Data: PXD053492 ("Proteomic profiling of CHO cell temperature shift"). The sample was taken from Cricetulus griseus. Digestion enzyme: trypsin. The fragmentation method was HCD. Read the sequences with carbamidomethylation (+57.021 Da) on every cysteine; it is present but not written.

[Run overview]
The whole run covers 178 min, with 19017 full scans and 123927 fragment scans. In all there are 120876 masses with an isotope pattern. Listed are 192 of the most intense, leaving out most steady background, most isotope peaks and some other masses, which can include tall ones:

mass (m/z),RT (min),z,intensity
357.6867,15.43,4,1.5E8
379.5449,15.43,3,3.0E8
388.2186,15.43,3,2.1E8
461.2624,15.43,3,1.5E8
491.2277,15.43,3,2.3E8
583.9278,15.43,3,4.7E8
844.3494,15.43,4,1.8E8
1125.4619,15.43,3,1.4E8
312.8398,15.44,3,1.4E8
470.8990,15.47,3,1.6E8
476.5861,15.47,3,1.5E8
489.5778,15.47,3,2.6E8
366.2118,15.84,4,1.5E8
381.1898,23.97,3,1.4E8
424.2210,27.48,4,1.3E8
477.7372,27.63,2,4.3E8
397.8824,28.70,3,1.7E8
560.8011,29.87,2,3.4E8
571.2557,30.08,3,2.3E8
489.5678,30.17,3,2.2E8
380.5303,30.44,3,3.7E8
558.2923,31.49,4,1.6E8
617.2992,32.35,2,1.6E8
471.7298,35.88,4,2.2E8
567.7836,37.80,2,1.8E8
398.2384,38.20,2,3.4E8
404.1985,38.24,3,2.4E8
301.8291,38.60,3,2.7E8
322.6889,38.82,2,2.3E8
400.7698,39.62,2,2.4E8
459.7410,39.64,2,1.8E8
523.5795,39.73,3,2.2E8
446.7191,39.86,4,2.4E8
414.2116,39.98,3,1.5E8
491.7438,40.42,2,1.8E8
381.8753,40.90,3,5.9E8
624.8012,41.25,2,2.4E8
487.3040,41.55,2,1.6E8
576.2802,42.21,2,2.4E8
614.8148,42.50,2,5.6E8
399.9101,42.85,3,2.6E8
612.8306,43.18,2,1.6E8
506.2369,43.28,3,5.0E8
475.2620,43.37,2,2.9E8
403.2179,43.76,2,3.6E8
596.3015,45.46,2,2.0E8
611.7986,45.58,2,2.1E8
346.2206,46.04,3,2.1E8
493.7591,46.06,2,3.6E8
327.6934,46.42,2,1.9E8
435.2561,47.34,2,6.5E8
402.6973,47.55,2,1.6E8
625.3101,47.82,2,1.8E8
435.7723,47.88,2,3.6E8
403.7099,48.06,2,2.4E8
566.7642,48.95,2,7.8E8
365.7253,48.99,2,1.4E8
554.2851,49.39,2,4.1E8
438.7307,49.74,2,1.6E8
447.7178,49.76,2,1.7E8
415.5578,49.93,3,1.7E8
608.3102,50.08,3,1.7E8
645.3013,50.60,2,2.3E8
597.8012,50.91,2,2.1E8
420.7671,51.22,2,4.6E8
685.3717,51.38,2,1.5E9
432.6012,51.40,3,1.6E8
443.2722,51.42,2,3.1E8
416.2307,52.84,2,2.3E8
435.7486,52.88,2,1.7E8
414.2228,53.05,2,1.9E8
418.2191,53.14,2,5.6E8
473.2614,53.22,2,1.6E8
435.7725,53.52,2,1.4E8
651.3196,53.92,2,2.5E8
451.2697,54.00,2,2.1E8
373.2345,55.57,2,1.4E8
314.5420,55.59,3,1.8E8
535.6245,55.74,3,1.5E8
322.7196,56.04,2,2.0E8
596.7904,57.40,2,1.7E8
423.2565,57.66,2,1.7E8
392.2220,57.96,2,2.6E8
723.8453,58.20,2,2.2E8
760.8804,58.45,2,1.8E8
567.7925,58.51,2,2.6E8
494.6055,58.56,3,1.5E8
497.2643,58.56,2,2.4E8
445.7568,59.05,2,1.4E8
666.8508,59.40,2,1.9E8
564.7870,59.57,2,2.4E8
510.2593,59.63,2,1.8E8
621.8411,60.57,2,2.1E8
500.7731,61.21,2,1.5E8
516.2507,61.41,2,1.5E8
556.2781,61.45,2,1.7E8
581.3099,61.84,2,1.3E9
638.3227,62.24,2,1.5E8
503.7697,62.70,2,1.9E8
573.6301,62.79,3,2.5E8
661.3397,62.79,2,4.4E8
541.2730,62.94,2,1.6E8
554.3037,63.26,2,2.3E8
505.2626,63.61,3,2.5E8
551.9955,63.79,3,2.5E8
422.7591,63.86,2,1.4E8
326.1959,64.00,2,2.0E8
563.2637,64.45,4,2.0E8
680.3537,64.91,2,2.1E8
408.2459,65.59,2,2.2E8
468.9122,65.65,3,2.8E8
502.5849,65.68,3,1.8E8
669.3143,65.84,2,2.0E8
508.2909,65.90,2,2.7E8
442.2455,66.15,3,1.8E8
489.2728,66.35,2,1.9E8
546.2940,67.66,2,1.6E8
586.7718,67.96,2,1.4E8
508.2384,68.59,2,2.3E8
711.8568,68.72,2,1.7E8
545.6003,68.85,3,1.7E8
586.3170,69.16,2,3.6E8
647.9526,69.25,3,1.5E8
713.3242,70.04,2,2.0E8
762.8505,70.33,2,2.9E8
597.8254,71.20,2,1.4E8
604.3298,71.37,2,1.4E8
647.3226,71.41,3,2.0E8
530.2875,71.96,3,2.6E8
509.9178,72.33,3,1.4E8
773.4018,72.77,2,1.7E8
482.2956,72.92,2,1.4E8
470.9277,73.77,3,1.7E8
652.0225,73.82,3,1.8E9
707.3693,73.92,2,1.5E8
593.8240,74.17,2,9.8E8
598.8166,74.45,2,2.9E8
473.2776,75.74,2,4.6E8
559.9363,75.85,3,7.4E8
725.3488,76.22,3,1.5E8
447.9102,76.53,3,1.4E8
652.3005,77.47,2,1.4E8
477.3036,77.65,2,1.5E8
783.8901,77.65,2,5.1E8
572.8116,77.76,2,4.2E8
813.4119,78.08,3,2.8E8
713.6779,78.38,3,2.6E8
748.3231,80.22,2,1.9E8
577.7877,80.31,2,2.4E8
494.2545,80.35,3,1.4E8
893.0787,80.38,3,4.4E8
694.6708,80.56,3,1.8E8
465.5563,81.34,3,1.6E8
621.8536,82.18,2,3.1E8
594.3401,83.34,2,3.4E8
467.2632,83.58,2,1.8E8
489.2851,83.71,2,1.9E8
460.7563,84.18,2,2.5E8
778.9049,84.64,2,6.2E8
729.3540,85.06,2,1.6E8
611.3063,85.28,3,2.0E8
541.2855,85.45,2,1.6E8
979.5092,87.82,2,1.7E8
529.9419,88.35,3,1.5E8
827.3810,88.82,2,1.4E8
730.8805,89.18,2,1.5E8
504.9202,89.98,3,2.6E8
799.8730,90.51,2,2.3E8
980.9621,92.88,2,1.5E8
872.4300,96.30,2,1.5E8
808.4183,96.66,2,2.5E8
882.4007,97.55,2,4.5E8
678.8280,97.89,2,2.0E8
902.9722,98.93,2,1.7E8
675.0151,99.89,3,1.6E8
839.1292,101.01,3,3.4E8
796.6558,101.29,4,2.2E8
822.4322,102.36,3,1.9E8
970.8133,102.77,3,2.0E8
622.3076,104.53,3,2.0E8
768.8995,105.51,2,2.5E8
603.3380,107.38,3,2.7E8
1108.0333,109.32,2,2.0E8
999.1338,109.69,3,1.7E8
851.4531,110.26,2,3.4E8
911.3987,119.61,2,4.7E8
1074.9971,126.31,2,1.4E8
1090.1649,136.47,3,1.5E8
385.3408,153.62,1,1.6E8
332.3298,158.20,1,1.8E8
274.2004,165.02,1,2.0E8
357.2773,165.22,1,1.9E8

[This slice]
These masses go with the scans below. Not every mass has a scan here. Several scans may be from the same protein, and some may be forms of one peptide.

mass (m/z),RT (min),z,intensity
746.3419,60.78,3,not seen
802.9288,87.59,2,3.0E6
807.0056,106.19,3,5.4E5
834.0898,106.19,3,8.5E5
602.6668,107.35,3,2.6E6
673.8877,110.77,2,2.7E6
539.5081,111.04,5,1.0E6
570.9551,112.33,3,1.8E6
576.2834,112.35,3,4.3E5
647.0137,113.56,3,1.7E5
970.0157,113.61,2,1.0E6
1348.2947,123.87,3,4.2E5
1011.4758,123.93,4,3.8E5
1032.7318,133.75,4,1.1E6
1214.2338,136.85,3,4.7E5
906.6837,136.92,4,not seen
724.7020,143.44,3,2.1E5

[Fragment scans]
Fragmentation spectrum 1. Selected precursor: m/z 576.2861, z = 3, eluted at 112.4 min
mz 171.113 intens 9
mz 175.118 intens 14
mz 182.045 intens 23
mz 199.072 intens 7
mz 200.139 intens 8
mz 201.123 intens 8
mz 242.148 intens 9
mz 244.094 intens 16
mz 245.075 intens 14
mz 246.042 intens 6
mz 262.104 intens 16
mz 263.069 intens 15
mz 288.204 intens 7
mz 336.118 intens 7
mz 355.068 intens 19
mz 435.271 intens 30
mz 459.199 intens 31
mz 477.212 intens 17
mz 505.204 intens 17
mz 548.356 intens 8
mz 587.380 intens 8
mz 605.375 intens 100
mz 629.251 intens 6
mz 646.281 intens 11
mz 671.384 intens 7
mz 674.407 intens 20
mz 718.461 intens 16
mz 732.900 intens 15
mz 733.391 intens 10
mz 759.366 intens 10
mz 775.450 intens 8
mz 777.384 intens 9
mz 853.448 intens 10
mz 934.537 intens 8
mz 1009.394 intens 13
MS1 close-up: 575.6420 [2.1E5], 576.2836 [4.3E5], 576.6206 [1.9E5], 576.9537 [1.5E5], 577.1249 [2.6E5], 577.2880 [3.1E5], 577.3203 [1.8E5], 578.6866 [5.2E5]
Shortlist:
* DM(+15.99)CLEKDTLGLFLR	confident
From: U5 small nuclear ribonucleoprotein 200 kDa helicase (Snrnp200, A0A8C2MWE0)
Fragment matches: 605.375 (y5); 435.271 (y3); 505.204 (b8++); 718.461 (y6); 263.069 (b2); 732.900 (y12++); 175.118 (y1); 1009.394 (b8); 171.113 (internal-LG); 934.537 (y8); 548.356 (y4); 288.204 (y2); 199.072 (b2-CH4SO)

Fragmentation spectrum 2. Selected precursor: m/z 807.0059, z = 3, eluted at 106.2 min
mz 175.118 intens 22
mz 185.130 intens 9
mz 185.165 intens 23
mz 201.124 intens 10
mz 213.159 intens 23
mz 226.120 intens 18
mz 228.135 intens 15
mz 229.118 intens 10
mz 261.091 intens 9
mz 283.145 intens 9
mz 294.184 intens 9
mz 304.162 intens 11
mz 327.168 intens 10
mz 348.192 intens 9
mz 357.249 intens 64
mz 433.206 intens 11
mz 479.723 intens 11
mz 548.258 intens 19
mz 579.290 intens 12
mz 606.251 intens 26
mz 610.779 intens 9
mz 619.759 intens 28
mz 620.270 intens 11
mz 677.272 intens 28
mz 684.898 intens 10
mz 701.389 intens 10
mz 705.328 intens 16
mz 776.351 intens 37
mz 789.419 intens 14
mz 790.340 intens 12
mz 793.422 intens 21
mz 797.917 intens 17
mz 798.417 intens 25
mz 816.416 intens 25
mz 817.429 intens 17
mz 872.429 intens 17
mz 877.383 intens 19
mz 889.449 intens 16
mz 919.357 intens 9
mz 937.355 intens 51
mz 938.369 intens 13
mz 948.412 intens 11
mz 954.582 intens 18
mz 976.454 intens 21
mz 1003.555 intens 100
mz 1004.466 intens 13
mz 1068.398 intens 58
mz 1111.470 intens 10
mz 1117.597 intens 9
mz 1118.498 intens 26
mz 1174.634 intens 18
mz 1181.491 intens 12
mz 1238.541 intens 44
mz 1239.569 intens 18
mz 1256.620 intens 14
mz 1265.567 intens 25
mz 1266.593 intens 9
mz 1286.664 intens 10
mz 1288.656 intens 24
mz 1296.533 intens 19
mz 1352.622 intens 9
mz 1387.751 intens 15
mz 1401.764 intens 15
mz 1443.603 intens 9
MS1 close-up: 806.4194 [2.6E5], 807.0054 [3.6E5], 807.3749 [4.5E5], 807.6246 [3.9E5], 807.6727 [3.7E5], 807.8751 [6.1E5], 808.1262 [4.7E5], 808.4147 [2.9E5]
Shortlist:
* CTDKGVESVFDIMEMEDEER	confident
From: U5 small nuclear ribonucleoprotein 200 kDa helicase (Snrnp200, A0A8C2MWE0)
Fragment matches: 1068.398 (y8); 937.355 (y7); 1238.541 (b11); 677.272 (y5); 175.118 (y1); 976.454 (b9); 1296.533 (y10); 877.383 (b8); 1181.491 (y9); 790.340 (b7); 433.206 (y3); 479.723 (b9-H2O++); 304.162 (y2); 1443.603 (y11); 919.357 (y7-H2O)

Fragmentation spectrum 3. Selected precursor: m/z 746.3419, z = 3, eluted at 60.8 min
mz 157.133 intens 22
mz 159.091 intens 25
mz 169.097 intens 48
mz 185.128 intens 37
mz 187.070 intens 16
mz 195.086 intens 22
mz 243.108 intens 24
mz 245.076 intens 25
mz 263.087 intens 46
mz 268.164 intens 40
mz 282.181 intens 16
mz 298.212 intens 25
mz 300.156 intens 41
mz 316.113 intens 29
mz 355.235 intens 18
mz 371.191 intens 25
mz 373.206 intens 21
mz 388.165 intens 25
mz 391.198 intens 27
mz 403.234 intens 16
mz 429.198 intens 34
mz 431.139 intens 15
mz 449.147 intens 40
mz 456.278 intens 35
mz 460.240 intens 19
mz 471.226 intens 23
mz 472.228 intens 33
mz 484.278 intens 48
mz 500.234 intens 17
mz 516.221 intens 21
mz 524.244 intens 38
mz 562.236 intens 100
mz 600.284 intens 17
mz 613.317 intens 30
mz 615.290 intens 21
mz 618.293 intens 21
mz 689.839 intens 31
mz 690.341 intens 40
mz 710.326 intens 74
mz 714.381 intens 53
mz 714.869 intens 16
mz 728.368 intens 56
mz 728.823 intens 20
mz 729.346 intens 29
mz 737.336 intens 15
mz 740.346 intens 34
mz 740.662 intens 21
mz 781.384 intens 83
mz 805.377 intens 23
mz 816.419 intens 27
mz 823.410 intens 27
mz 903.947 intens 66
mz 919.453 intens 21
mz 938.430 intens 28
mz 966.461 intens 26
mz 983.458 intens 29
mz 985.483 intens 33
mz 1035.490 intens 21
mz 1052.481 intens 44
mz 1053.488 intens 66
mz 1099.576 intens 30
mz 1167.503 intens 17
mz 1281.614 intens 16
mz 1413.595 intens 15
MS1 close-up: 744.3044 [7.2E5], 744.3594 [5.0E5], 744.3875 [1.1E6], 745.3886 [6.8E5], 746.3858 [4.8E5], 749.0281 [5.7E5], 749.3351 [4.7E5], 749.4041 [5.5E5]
Shortlist:
* HGTDLWIDNMSNAPSHSPEK via the M+1 peak	confident
From: ADP-ribosylation factor GTPase-activating protein 2 (Arfgap2, A0A8C2QFT1)
Fragment matches: 781.384 (y7); 710.326 (b6); 1053.488 (y10); 1052.481 (b9); 524.244 (b5); 740.346 (precursor-NH3+++); 938.430 (b8); 391.198 (y7++); 823.410 (b7); 966.461 (y9); 159.091 (Imm-W); 195.086 (b2); 1035.490 (y10-H2O); 373.206 (y3); 460.240 (y4); 1167.503 (y11-NH3); 1413.595 (y13)

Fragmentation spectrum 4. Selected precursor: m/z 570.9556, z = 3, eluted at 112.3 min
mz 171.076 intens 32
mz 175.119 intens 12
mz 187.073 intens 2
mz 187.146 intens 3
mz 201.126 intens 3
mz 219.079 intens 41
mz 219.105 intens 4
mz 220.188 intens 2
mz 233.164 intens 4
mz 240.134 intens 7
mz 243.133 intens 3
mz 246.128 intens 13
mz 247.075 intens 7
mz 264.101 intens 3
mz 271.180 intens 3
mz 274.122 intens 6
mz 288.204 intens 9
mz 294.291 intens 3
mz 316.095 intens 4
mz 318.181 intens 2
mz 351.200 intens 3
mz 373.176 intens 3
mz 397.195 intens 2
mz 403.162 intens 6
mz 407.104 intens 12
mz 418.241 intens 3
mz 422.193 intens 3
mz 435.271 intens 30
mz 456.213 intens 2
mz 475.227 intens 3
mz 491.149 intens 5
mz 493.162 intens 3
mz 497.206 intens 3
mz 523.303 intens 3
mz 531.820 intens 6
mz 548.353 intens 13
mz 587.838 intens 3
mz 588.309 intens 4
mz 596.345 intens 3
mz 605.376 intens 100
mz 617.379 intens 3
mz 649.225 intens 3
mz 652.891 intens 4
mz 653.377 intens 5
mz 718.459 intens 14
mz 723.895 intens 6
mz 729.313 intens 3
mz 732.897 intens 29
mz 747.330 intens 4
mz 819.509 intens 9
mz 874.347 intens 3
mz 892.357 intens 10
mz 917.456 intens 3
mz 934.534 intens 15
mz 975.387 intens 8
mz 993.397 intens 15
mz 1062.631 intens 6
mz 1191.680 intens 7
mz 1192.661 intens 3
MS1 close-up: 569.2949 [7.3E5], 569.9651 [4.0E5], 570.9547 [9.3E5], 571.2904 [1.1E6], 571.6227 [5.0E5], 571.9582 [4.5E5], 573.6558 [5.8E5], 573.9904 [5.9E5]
Against scan 1, this peptide measures about 15.99 Da lighter. The peaks in common include scan 1's y1, y2, y3, y4, y5, y6, y8 and y12++. Moved by the same mass, divided by the ion's charge: that scan's b2 to 247.075, b8 to 993.397, b8++ to 497.206.
Shortlist:
* DMCLEKDTLGLFLR	confident
From: U5 small nuclear ribonucleoprotein 200 kDa helicase (Snrnp200, A0A8C2MWE0)
Fragment matches: 605.376 (y5); 219.079 (a2); 435.271 (y3); 732.897 (y12++); 934.534 (y8); 993.397 (b8); 718.459 (y6); 246.128 (internal-CL-CO); 548.353 (y4); 175.119 (y1); 407.104 (b3); 892.357 (b7); 288.204 (y2); 819.509 (y7); 975.387 (b8-H2O); 247.075 (b2); 1191.680 (y10); 531.820 (y9++); 274.122 (internal-CL); 1062.631 (y9); 403.162 (internal-CLE); 723.895 (y12-H2O++); 652.891 (y11++); 649.225 (b5); 243.133 (internal-LE); 596.345 (y10++); 418.241 (y3-NH3); 497.206 (b8++); 271.180 (y2-NH3); 523.303 (y9-NH3++); 874.347 (b7-H2O); 318.181 (internal-GLF)

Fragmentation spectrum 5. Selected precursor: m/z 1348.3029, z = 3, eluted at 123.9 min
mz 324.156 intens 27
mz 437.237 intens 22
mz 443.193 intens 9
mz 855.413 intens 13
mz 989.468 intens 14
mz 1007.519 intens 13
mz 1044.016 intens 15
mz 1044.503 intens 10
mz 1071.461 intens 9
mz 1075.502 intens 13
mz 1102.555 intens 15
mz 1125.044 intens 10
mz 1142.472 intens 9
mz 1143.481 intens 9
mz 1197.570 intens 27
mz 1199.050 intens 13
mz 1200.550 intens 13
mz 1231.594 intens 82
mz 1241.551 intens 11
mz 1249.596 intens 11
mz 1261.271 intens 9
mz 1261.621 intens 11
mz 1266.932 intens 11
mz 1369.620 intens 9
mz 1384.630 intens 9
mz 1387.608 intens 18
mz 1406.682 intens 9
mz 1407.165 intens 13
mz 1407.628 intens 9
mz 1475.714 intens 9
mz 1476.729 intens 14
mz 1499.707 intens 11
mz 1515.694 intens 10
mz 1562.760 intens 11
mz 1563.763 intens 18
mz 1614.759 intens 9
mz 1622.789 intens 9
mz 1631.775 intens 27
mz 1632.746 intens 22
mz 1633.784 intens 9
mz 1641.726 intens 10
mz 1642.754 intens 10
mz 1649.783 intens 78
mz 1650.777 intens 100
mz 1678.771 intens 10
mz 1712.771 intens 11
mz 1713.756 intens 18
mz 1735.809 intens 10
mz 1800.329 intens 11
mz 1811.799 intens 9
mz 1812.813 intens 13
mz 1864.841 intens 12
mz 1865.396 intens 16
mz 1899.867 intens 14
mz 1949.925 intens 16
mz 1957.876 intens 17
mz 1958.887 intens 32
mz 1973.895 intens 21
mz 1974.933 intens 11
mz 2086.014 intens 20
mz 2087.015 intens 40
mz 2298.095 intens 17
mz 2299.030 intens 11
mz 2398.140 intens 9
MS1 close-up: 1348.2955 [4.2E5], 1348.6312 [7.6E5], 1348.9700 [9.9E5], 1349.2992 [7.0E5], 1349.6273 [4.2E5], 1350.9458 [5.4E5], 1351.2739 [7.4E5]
Shortlist:
* ADDAFEALRIEPFSSPPELPDVMKPQDSGGSANEQAVQ	probable
From: Elongin-B (Elob, A0A8C2MCD5)
Fragment matches: 1650.777 (b15 isotope); 1231.594 (b11); 1649.783 (b15); 2087.015 (b19 isotope); 1958.887 (y19 isotope); 1197.570 (y23++); 1631.775 (b15-H2O); 324.156 (internal-PPE); 437.237 (internal-PPEL); 1632.746 (b15-NH3); 2086.014 (b19); 1387.608 (y14); 1563.763 (b14 isotope); 2298.095 (b21); 1957.876 (y19); 1102.555 (b10); 989.468 (b9); 1476.729 (b13 isotope); 1562.760 (b14); 1642.754 (b31++); 1515.694 (y15); 443.193 (internal-PDVM); 1633.784 (b31-H2O++); 1475.714 (b13)

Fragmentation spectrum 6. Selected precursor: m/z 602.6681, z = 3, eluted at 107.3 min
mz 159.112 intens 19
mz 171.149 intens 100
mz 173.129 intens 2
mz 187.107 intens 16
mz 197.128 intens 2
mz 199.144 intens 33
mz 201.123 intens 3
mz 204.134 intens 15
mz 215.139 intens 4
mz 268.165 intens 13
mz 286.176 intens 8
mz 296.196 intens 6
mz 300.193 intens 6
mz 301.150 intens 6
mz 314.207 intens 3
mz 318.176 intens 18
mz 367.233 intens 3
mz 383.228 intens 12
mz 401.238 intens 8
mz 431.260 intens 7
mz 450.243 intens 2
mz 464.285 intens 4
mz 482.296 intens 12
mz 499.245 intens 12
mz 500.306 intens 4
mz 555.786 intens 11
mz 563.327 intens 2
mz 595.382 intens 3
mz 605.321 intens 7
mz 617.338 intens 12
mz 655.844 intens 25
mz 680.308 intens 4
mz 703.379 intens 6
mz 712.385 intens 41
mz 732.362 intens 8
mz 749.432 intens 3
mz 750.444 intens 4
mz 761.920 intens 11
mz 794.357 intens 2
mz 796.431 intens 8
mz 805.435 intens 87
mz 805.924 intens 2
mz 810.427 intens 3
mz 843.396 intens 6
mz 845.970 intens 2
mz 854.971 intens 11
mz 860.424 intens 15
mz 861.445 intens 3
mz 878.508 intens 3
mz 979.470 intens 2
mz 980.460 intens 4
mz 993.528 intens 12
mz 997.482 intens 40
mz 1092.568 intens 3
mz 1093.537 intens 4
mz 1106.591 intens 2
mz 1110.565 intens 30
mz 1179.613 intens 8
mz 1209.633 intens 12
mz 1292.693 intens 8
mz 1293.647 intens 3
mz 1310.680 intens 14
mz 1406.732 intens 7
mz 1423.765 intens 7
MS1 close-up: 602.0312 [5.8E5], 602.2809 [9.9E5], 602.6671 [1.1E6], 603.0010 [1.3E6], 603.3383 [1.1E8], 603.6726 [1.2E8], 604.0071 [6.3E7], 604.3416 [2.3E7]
Shortlist: no reliable match

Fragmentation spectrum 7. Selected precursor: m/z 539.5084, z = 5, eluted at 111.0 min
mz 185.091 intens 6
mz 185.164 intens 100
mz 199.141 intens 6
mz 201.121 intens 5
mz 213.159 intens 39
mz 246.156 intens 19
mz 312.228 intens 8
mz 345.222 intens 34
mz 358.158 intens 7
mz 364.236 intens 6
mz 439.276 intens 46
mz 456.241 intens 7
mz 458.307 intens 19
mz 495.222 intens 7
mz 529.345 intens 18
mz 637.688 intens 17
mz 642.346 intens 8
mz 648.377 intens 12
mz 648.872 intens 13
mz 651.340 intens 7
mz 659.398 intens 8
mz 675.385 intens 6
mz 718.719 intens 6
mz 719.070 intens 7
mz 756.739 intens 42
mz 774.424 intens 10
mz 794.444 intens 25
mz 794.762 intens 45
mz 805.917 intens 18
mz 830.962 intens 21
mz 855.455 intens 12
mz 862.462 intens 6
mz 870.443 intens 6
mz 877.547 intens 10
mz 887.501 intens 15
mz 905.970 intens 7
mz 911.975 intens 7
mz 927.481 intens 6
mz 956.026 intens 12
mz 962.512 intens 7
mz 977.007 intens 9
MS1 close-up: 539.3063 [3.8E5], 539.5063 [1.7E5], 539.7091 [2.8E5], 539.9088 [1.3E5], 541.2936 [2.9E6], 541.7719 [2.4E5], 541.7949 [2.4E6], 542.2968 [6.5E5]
Shortlist:
* LVVLDEIHLLHDDRGPVLEALVAR via the M+1 peak	confident
From: U5 small nuclear ribonucleoprotein 200 kDa helicase (Snrnp200, A0A8C2MWE0)
Fragment matches: 185.164 (a2); 756.739 (y20+++); 213.159 (b2); 345.222 (y3); 794.444 (y21+++); 830.962 (y15++); 458.307 (y4); 246.156 (y2); 529.345 (y5); 637.688 (y17+++); 887.501 (y16++); 648.377 (y12++); 956.026 (y17++); 774.424 (y14++); 312.228 (b3); 495.222 (internal-DEIH); 358.158 (internal-LDE); 675.385 (y18+++); 364.236 (internal-IHL)

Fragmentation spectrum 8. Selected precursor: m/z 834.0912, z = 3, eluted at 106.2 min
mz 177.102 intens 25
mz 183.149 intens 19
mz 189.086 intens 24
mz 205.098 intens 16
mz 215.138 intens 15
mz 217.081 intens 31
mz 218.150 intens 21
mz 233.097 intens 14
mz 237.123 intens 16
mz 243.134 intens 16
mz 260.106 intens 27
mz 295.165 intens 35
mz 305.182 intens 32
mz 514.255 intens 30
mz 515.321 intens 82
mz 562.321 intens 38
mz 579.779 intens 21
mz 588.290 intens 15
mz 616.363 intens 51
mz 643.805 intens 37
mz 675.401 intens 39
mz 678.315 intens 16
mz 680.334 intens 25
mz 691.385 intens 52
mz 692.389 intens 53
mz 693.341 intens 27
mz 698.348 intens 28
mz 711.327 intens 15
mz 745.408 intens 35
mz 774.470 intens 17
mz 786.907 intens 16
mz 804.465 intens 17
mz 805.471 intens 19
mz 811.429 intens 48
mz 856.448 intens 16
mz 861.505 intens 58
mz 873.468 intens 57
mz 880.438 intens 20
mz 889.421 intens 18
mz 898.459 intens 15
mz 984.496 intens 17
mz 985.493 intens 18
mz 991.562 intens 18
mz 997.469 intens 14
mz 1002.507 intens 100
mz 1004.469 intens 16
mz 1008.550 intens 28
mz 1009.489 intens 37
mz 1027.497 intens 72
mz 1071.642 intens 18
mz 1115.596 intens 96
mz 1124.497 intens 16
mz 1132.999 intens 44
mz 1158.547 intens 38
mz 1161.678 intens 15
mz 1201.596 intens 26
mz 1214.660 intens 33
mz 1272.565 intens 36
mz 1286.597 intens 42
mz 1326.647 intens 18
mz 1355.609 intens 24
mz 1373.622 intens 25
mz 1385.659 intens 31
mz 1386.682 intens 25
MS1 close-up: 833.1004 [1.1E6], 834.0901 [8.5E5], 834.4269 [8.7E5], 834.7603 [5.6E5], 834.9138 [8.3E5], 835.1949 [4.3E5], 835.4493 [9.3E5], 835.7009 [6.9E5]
Shortlist:
* SSISHSVLSEMQVIEQETPLSAK	confident
From: ADP-ribosylation factor GTPase-activating protein 2 (Arfgap2, A0A8C2QFT1)
Fragment matches: 1002.507 (y9); 1115.596 (y10); 515.321 (y5); 1027.497 (b10); 873.468 (y8); 616.363 (y6); 811.429 (b8); 1286.597 (b12); 1158.547 (b11); 643.805 (b12++); 1009.489 (b10-H2O); 745.408 (y7); 1214.660 (y11); 305.182 (y3); 1385.659 (b13); 514.255 (b10++); 698.348 (b7); 260.106 (internal-MQ); 693.341 (b13++); 680.334 (b7-H2O); 218.150 (y2); 579.779 (b11++); 880.438 (b9-H2O); 985.493 (y9-NH3); 984.496 (y9-H2O); 856.448 (y8-NH3); 243.134 (internal-IE); 898.459 (b9); 215.138 (internal-IE-CO)
Probably mixed in: SEMTPEELQKREEEEFNTGPLSVLTQSVK (4+, m/z 834.66): 217.081 (b2); 562.321 (y5); 675.401 (y6); 774.470 (y7); 861.505 (y8); 1071.642 (y10)

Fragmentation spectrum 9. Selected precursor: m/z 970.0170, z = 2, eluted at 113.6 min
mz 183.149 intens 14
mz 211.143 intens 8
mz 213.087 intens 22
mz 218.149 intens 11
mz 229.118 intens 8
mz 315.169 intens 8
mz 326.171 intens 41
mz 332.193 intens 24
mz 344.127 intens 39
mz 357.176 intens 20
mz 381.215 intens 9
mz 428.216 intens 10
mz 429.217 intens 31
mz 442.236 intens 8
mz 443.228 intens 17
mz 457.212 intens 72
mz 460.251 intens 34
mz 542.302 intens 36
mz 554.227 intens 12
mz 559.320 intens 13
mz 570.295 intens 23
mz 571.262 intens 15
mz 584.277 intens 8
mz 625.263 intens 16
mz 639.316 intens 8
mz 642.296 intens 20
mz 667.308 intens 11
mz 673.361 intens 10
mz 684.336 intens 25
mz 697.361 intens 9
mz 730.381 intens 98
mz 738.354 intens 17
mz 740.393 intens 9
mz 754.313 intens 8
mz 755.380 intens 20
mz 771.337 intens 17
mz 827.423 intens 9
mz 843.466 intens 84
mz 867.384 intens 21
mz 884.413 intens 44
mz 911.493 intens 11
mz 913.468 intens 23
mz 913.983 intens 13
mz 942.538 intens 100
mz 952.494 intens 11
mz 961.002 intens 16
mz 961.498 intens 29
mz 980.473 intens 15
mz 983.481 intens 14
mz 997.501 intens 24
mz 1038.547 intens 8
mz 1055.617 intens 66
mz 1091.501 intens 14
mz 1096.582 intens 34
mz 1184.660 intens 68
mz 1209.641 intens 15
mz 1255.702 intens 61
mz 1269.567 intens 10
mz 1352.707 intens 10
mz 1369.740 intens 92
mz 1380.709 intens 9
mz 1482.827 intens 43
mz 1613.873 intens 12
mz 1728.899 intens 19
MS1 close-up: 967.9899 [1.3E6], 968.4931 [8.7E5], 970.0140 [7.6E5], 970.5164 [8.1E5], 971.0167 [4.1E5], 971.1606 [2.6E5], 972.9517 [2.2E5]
Shortlist:
* LPDMLNAEIVLGNVQNAK	confident
From: U5 small nuclear ribonucleoprotein 200 kDa helicase (Snrnp200, A0A8C2MWE0)
Fragment matches: 942.538 (y9); 730.381 (y7); 1369.740 (y13); 843.466 (y8); 457.212 (b4); 1184.660 (y11); 1055.617 (y10); 1255.702 (y12); 884.413 (b8); 1482.827 (y14); 326.171 (b3); 344.127 (internal-PDM); 542.302 (y5-NH3); 1096.582 (b10); 460.251 (y4); 429.217 (a4); 961.498 (precursor-NH3++); 684.336 (b6); 997.501 (b9); 332.193 (y3); 570.295 (b5); 913.468 (y17++); 213.087 (internal-PD); 867.384 (b8-NH3); 755.380 (b7); 1728.899 (y16); 738.354 (b7-NH3); 443.228 (y4-NH3); 961.002 (precursor-H2O++); 980.473 (b9-NH3); 1209.641 (b11); 183.149 (a2); 559.320 (y5); 1613.873 (y15); 667.308 (b6-NH3); 218.149 (y2); 673.361 (y6); 428.216 (internal-LNAE); 1352.707 (y13-NH3); 1380.709 (b13); 211.143 (b2); 315.169 (y3-NH3)

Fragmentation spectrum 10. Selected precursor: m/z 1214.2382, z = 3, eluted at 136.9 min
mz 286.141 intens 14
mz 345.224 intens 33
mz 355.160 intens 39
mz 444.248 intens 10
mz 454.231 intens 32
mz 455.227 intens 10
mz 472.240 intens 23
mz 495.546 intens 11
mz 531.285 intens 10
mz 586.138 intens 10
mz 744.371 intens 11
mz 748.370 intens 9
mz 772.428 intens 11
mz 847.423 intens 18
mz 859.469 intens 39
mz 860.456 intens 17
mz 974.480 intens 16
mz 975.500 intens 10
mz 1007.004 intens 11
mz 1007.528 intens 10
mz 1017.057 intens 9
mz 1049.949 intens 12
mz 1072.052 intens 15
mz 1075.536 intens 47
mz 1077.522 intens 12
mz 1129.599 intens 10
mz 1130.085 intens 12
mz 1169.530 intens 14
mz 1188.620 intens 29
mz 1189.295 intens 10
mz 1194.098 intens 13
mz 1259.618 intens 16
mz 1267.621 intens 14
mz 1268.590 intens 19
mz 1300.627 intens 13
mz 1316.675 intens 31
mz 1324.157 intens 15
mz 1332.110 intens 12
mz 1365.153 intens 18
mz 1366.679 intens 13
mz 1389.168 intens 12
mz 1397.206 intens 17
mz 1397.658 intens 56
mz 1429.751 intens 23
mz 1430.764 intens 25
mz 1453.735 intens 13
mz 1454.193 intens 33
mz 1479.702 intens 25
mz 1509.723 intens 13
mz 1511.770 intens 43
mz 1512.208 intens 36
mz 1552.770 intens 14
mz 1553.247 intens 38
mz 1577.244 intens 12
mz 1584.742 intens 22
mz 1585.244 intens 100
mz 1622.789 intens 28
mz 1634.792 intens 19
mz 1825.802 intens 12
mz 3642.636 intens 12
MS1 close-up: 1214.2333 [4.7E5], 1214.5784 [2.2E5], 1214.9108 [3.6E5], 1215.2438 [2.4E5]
Shortlist:
* GVESVFDIMEM(+15.99)EDEERN(+0.98)ALLQLTDSQIADVAR	probable
* GVESVFDIM(+15.99)EMEDEERN(+0.98)ALLQLTDSQIADVAR	unlikely
These differ only in where the modification sits.
From: U5 small nuclear ribonucleoprotein 200 kDa helicase (Snrnp200, A0A8C2MWE0)
Fragment matches (best match): 1585.244 (y27++); 1397.658 (y24++); 1075.536 (y10); 859.469 (y8); 355.160 (b4-H2O); 1553.247 (y27-CH4SO++); 1454.193 (y25++); 345.224 (y3); 454.231 (b5-H2O); 1316.675 (y12); 1188.620 (y11); 1430.764 (y13 isotope); 1429.751 (y13); 472.240 (b5); 1634.792 (y28++); 847.423 (b8); 974.480 (y9); 1072.052 (y19++); 286.141 (b3); 1267.621 (y22++); 1194.098 (y21++); 1049.949 (b18++); 1332.110 (y23++); 772.428 (y7); 1007.528 (y18++); 444.248 (a5); 531.285 (y5)

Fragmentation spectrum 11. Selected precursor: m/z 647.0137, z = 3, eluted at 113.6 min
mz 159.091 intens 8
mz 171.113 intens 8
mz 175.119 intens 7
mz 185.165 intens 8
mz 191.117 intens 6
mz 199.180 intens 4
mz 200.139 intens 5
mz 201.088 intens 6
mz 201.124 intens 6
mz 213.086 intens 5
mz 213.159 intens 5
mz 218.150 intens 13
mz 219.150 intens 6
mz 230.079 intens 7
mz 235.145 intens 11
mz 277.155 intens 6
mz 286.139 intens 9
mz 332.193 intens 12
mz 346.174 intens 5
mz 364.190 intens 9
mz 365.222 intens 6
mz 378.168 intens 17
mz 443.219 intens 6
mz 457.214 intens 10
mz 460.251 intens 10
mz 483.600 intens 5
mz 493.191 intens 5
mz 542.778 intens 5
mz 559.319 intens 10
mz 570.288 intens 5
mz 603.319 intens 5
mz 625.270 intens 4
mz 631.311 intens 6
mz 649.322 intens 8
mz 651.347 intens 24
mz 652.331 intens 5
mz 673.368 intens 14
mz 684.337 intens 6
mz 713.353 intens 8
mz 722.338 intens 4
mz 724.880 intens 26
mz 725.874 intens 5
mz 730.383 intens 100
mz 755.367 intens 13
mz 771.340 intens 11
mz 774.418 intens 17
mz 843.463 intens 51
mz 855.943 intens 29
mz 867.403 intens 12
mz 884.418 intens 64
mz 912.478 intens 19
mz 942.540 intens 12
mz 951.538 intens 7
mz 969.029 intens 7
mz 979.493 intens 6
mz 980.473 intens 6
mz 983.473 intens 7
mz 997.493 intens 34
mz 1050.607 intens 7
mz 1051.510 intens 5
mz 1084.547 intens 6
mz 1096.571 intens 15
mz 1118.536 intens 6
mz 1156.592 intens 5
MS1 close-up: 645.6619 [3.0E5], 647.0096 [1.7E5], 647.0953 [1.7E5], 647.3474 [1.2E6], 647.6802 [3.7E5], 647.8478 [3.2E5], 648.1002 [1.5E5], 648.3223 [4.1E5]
The same neutral mass as scan 9, at another charge and at about the same time. Shared peaks include scan 9's y2, y3, y4, y5, y6, y7, y8 and y9.
Shortlist:
* LPDMLNAEIVLGNVQNAK	confident
From: U5 small nuclear ribonucleoprotein 200 kDa helicase (Snrnp200, A0A8C2MWE0)
Fragment matches: 730.383 (y7); 884.418 (b8); 843.463 (y8); 997.493 (b9); 855.943 (y16-H2O++); 1096.571 (b10); 673.368 (y6); 218.150 (y2); 942.540 (y9); 332.193 (y3); 457.214 (b4); 559.319 (y5); 460.251 (y4); 713.353 (y7-NH3); 171.113 (internal-LG); 185.165 (internal-IV-CO); 684.337 (b6); 201.124 (y2-NH3); 979.493 (b9-H2O); 980.473 (b9-NH3); 201.088 (internal-AE); 213.159 (internal-IV); 213.086 (internal-PD); 200.139 (y2-H2O)

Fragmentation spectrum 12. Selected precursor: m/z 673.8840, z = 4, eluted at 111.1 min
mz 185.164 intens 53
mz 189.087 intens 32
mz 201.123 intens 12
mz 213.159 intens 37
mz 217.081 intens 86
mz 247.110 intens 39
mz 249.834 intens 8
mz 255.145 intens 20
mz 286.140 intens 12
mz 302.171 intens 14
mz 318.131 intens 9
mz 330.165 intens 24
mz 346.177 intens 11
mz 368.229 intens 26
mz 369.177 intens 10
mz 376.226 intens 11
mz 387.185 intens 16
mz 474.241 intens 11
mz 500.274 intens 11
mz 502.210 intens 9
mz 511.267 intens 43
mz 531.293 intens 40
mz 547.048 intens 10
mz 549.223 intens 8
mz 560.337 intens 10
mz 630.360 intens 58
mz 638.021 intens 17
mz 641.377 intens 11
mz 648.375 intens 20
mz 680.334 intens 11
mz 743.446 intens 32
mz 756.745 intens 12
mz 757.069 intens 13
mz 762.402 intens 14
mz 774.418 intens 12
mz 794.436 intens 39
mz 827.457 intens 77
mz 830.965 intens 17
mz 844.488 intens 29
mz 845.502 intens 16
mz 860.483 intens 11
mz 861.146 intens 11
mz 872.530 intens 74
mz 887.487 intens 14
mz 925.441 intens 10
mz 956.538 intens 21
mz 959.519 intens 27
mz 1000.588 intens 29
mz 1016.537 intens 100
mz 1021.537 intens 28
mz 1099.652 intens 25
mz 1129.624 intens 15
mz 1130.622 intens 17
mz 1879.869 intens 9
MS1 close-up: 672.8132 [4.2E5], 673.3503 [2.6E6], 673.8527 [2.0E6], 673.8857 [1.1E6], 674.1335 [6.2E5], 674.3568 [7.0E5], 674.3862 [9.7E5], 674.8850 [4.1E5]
Shortlist:
* LVVLDEIHLLHDDRGPVLEALVAR	probable
From: U5 small nuclear ribonucleoprotein 200 kDa helicase (Snrnp200, A0A8C2MWE0)
Fragment matches: 827.457 (y22+++); 185.164 (a2); 794.436 (y21+++); 213.159 (b2); 648.375 (y12++); 830.965 (y15++); 756.745 (y20+++); 774.418 (y14++); 860.483 (y23+++)

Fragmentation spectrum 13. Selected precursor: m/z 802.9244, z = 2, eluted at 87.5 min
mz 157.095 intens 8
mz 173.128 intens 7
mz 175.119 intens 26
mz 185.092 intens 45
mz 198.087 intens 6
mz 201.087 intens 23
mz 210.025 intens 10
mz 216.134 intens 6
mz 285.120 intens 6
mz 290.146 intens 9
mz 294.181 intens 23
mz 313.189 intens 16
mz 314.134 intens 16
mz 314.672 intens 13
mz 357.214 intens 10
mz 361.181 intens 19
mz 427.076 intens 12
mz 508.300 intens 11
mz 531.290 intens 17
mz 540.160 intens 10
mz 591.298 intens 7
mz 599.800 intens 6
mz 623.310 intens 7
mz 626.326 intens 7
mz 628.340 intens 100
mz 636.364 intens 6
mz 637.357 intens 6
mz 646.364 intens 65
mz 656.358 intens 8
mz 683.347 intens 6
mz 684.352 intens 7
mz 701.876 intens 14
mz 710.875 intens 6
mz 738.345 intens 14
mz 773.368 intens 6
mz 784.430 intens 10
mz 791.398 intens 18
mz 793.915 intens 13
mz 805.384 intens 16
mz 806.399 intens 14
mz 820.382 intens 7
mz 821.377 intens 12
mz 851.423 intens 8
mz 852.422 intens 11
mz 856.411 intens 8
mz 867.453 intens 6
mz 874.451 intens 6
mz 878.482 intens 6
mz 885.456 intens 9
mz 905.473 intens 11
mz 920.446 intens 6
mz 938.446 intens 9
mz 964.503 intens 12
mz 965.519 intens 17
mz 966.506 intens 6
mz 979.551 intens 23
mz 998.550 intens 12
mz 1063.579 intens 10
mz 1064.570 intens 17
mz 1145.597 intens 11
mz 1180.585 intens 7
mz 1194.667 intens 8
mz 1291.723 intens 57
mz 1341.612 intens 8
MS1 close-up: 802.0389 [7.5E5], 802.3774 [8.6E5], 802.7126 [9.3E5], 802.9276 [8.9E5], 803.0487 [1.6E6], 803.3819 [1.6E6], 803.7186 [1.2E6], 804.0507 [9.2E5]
Shortlist:
* (+42.01)-AAEPSKTEIQTLFK	confident
From: ADP-ribosylation factor GTPase-activating protein 2 (Arfgap2, A0A8C2QFT1)
Fragment matches: 646.364 (y11++); 1291.723 (y11); 185.092 (b2); 294.181 (y2); 979.551 (y8); 314.134 (b3); 313.189 (internal-PSK); 701.876 (y12-H2O++); 793.915 (precursor-H2O++); 656.358 (internal-PSKTEI); 157.095 (a2); 1194.667 (y10); 856.411 (b8); 1180.585 (b11-H2O); 636.364 (y5); 878.482 (y7); 637.357 (y11-H2O++); 599.800 (b11++); 710.875 (y12++)

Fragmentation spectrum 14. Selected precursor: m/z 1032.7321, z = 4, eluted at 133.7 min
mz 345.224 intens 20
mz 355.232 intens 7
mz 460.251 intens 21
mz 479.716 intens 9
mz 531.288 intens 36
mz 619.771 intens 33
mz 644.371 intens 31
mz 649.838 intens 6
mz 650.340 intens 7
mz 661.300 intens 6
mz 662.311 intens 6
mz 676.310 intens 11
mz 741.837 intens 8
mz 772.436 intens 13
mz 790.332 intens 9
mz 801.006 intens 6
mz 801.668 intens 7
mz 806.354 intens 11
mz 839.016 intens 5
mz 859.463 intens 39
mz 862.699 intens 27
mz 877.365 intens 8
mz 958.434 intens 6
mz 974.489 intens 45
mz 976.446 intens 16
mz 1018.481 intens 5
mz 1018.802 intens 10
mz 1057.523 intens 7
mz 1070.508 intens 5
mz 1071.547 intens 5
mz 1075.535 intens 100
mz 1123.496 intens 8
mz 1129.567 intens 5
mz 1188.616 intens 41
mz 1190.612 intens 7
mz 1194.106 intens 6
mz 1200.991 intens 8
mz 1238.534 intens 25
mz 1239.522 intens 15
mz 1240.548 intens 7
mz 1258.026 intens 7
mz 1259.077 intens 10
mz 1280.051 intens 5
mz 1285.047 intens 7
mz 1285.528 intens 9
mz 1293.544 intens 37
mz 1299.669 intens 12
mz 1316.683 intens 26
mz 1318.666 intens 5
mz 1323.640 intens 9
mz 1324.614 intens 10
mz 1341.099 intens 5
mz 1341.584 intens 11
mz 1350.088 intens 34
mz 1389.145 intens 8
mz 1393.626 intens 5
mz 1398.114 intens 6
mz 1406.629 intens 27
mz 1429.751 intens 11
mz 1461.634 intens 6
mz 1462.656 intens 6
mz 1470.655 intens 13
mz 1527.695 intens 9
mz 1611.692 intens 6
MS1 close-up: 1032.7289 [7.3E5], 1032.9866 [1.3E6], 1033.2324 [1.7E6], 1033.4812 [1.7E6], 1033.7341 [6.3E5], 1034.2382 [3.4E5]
Relative to scan 2, this peptide measures about 1708.90 Da heavier. Recurring here: that scan's b7, b8, b9 and b11.
Shortlist:
* CTDKGVESVFDIMEMEDEERNALLQLTDSQIADVAR	confident
From: U5 small nuclear ribonucleoprotein 200 kDa helicase (Snrnp200, A0A8C2MWE0)
Fragment matches: 1075.535 (y10); 974.489 (y9); 1188.616 (y11); 859.463 (y8); 1293.544 (b22++); 531.288 (y5); 1350.088 (b23++); 619.771 (b11++); 644.371 (y6); 1406.629 (b24++); 862.699 (b22+++); 1316.683 (y12); 1238.534 (b11); 460.251 (y4); 345.224 (y3); 976.446 (b9); 1470.655 (b25++); 772.436 (y7); 1299.669 (y12-NH3); 806.354 (b14++); 676.310 (b12++); 1341.584 (b23-NH3++); 1429.751 (y13); 790.332 (b7); 1323.640 (y23++); 479.716 (b9-H2O++); 1389.145 (y24++); 877.365 (b8); 1200.991 (b20++); 1123.496 (b10); 741.837 (b13++); 1285.047 (b22-NH3++); 355.232 (internal-LLQ); 1258.026 (b21++); 1057.523 (y10-H2O); 650.340 (y12-NH3++); 1461.634 (b25-H2O++); 661.300 (b6); 1611.692 (b14); 1398.114 (b24-NH3++); 649.838 (y12-H2O++); 801.006 (b20+++); 958.434 (b9-H2O); 1018.481 (b26+++); 1071.547 (y19++); 1341.099 (b23-H2O++); 839.016 (b21+++)

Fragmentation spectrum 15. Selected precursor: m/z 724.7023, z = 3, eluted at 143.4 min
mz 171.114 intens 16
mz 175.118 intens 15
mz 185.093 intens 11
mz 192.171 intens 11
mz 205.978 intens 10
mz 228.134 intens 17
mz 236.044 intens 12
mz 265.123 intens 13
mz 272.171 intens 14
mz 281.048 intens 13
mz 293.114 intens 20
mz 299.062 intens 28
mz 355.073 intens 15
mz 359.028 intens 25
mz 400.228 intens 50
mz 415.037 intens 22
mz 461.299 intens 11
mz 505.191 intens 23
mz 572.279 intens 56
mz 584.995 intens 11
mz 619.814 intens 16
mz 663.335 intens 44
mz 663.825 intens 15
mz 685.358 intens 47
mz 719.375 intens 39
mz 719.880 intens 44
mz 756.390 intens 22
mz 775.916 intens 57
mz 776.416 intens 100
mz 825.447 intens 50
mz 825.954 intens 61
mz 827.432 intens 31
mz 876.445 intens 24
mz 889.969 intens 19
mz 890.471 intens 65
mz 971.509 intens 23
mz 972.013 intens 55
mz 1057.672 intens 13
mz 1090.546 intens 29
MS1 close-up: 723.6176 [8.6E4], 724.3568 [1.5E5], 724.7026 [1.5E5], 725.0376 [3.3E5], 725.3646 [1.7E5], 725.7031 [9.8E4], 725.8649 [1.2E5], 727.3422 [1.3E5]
Shortlist: unidentified

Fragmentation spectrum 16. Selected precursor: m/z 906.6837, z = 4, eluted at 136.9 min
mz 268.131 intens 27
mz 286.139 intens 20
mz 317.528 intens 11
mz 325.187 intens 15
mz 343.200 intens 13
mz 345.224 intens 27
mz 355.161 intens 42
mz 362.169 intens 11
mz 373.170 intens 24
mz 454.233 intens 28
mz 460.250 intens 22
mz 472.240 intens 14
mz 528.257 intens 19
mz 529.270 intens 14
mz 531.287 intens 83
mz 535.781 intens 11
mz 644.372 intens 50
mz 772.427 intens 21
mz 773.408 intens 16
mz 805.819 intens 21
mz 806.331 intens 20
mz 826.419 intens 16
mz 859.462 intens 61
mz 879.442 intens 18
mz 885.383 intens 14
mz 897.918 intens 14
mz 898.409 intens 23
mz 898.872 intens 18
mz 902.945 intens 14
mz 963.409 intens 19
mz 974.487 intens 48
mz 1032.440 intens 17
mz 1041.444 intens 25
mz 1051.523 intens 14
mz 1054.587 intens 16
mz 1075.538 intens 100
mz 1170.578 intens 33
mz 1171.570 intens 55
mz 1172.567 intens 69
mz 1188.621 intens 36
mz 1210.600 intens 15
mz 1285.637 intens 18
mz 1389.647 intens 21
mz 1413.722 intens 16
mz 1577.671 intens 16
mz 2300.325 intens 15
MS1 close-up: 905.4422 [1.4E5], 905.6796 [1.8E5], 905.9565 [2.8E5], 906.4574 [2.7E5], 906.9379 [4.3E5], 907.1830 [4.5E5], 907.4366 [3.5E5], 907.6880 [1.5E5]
Against scan 14, the neutral mass is about 504.19 Da lighter. Recurring here: that scan's y4, y5, y6, y7, y8, y9, y10 and y11. Shifted by that mass, divided by the ion's charge: that scan's b7 to 286.139 (b3 here), b8 to 373.170 (b4 here), b9 to 472.240 (b5 here), b22++ to 1041.444 (b18++ here).
Shortlist:
* GVESVFDIMEMEDEERNALLQLTDSQIADVAR	probable
From: U5 small nuclear ribonucleoprotein 200 kDa helicase (Snrnp200, A0A8C2MWE0)
Fragment matches: 1075.538 (y10); 531.287 (y5); 859.462 (y8); 644.372 (y6); 974.487 (y9); 355.161 (b4-H2O); 1188.621 (y11); 454.233 (b5-H2O); 268.131 (b3-H2O); 345.224 (y3); 1041.444 (b18++); 373.170 (b4); 460.250 (y4); 772.427 (y7); 286.139 (b3); 1032.440 (b18-H2O++); 472.240 (b5); 529.270 (y10-H2O++); 362.169 (internal-VFD)

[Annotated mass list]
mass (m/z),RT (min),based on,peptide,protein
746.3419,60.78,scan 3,HGTDLWIDNMSNAPSHSPEK via the M+1 peak,Arfgap2
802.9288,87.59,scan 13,(+42.01)-AAEPSKTEIQTLFK,Arfgap2
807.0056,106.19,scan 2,CTDKGVESVFDIMEMEDEER,Snrnp200
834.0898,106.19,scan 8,SSISHSVLSEMQVIEQETPLSAK,Arfgap2
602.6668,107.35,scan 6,unlabelled,-
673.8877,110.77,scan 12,LVVLDEIHLLHDDRGPVLEALVAR,Snrnp200
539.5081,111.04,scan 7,LVVLDEIHLLHDDRGPVLEALVAR via the M+1 peak,Snrnp200
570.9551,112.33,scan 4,DMCLEKDTLGLFLR,Snrnp200
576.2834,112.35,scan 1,DM(+15.99)CLEKDTLGLFLR,Snrnp200
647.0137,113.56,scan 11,LPDMLNAEIVLGNVQNAK,Snrnp200
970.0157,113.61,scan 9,LPDMLNAEIVLGNVQNAK,Snrnp200
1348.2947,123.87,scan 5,ADDAFEALRIEPFSSPPELPDVMKPQDSGGSANEQAVQ,Elob
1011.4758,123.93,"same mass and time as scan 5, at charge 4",ADDAFEALRIEPFSSPPELPDVMKPQDSGGSANEQAVQ,Elob
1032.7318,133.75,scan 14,CTDKGVESVFDIMEMEDEERNALLQLTDSQIADVAR,Snrnp200
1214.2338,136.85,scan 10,GVESVFDIMEM(+15.99)EDEERN(+0.98)ALLQLTDSQIADVAR (site uncertain),Snrnp200
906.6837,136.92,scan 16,GVESVFDIMEMEDEERNALLQLTDSQIADVAR,Snrnp200
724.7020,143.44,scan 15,unlabelled,-

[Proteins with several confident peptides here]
- Scans 1, 2, 4, 7, 9, 10, 11, 12, 14 and 16: 6 peptides of U5 small nuclear ribonucleoprotein 200 kDa helicase (Snrnp200, A0A8C2MWE0). These scans cover residues 611-634, 740-753, 897-914 and 1974-2009 of its 2136 residues.
- Scans 3, 8 and 13: 3 peptides of ADP-ribosylation factor GTPase-activating protein 2 (Arfgap2, A0A8C2QFT1). These scans cover residues 2-15, 129-148 and 327-349 of its 534 residues.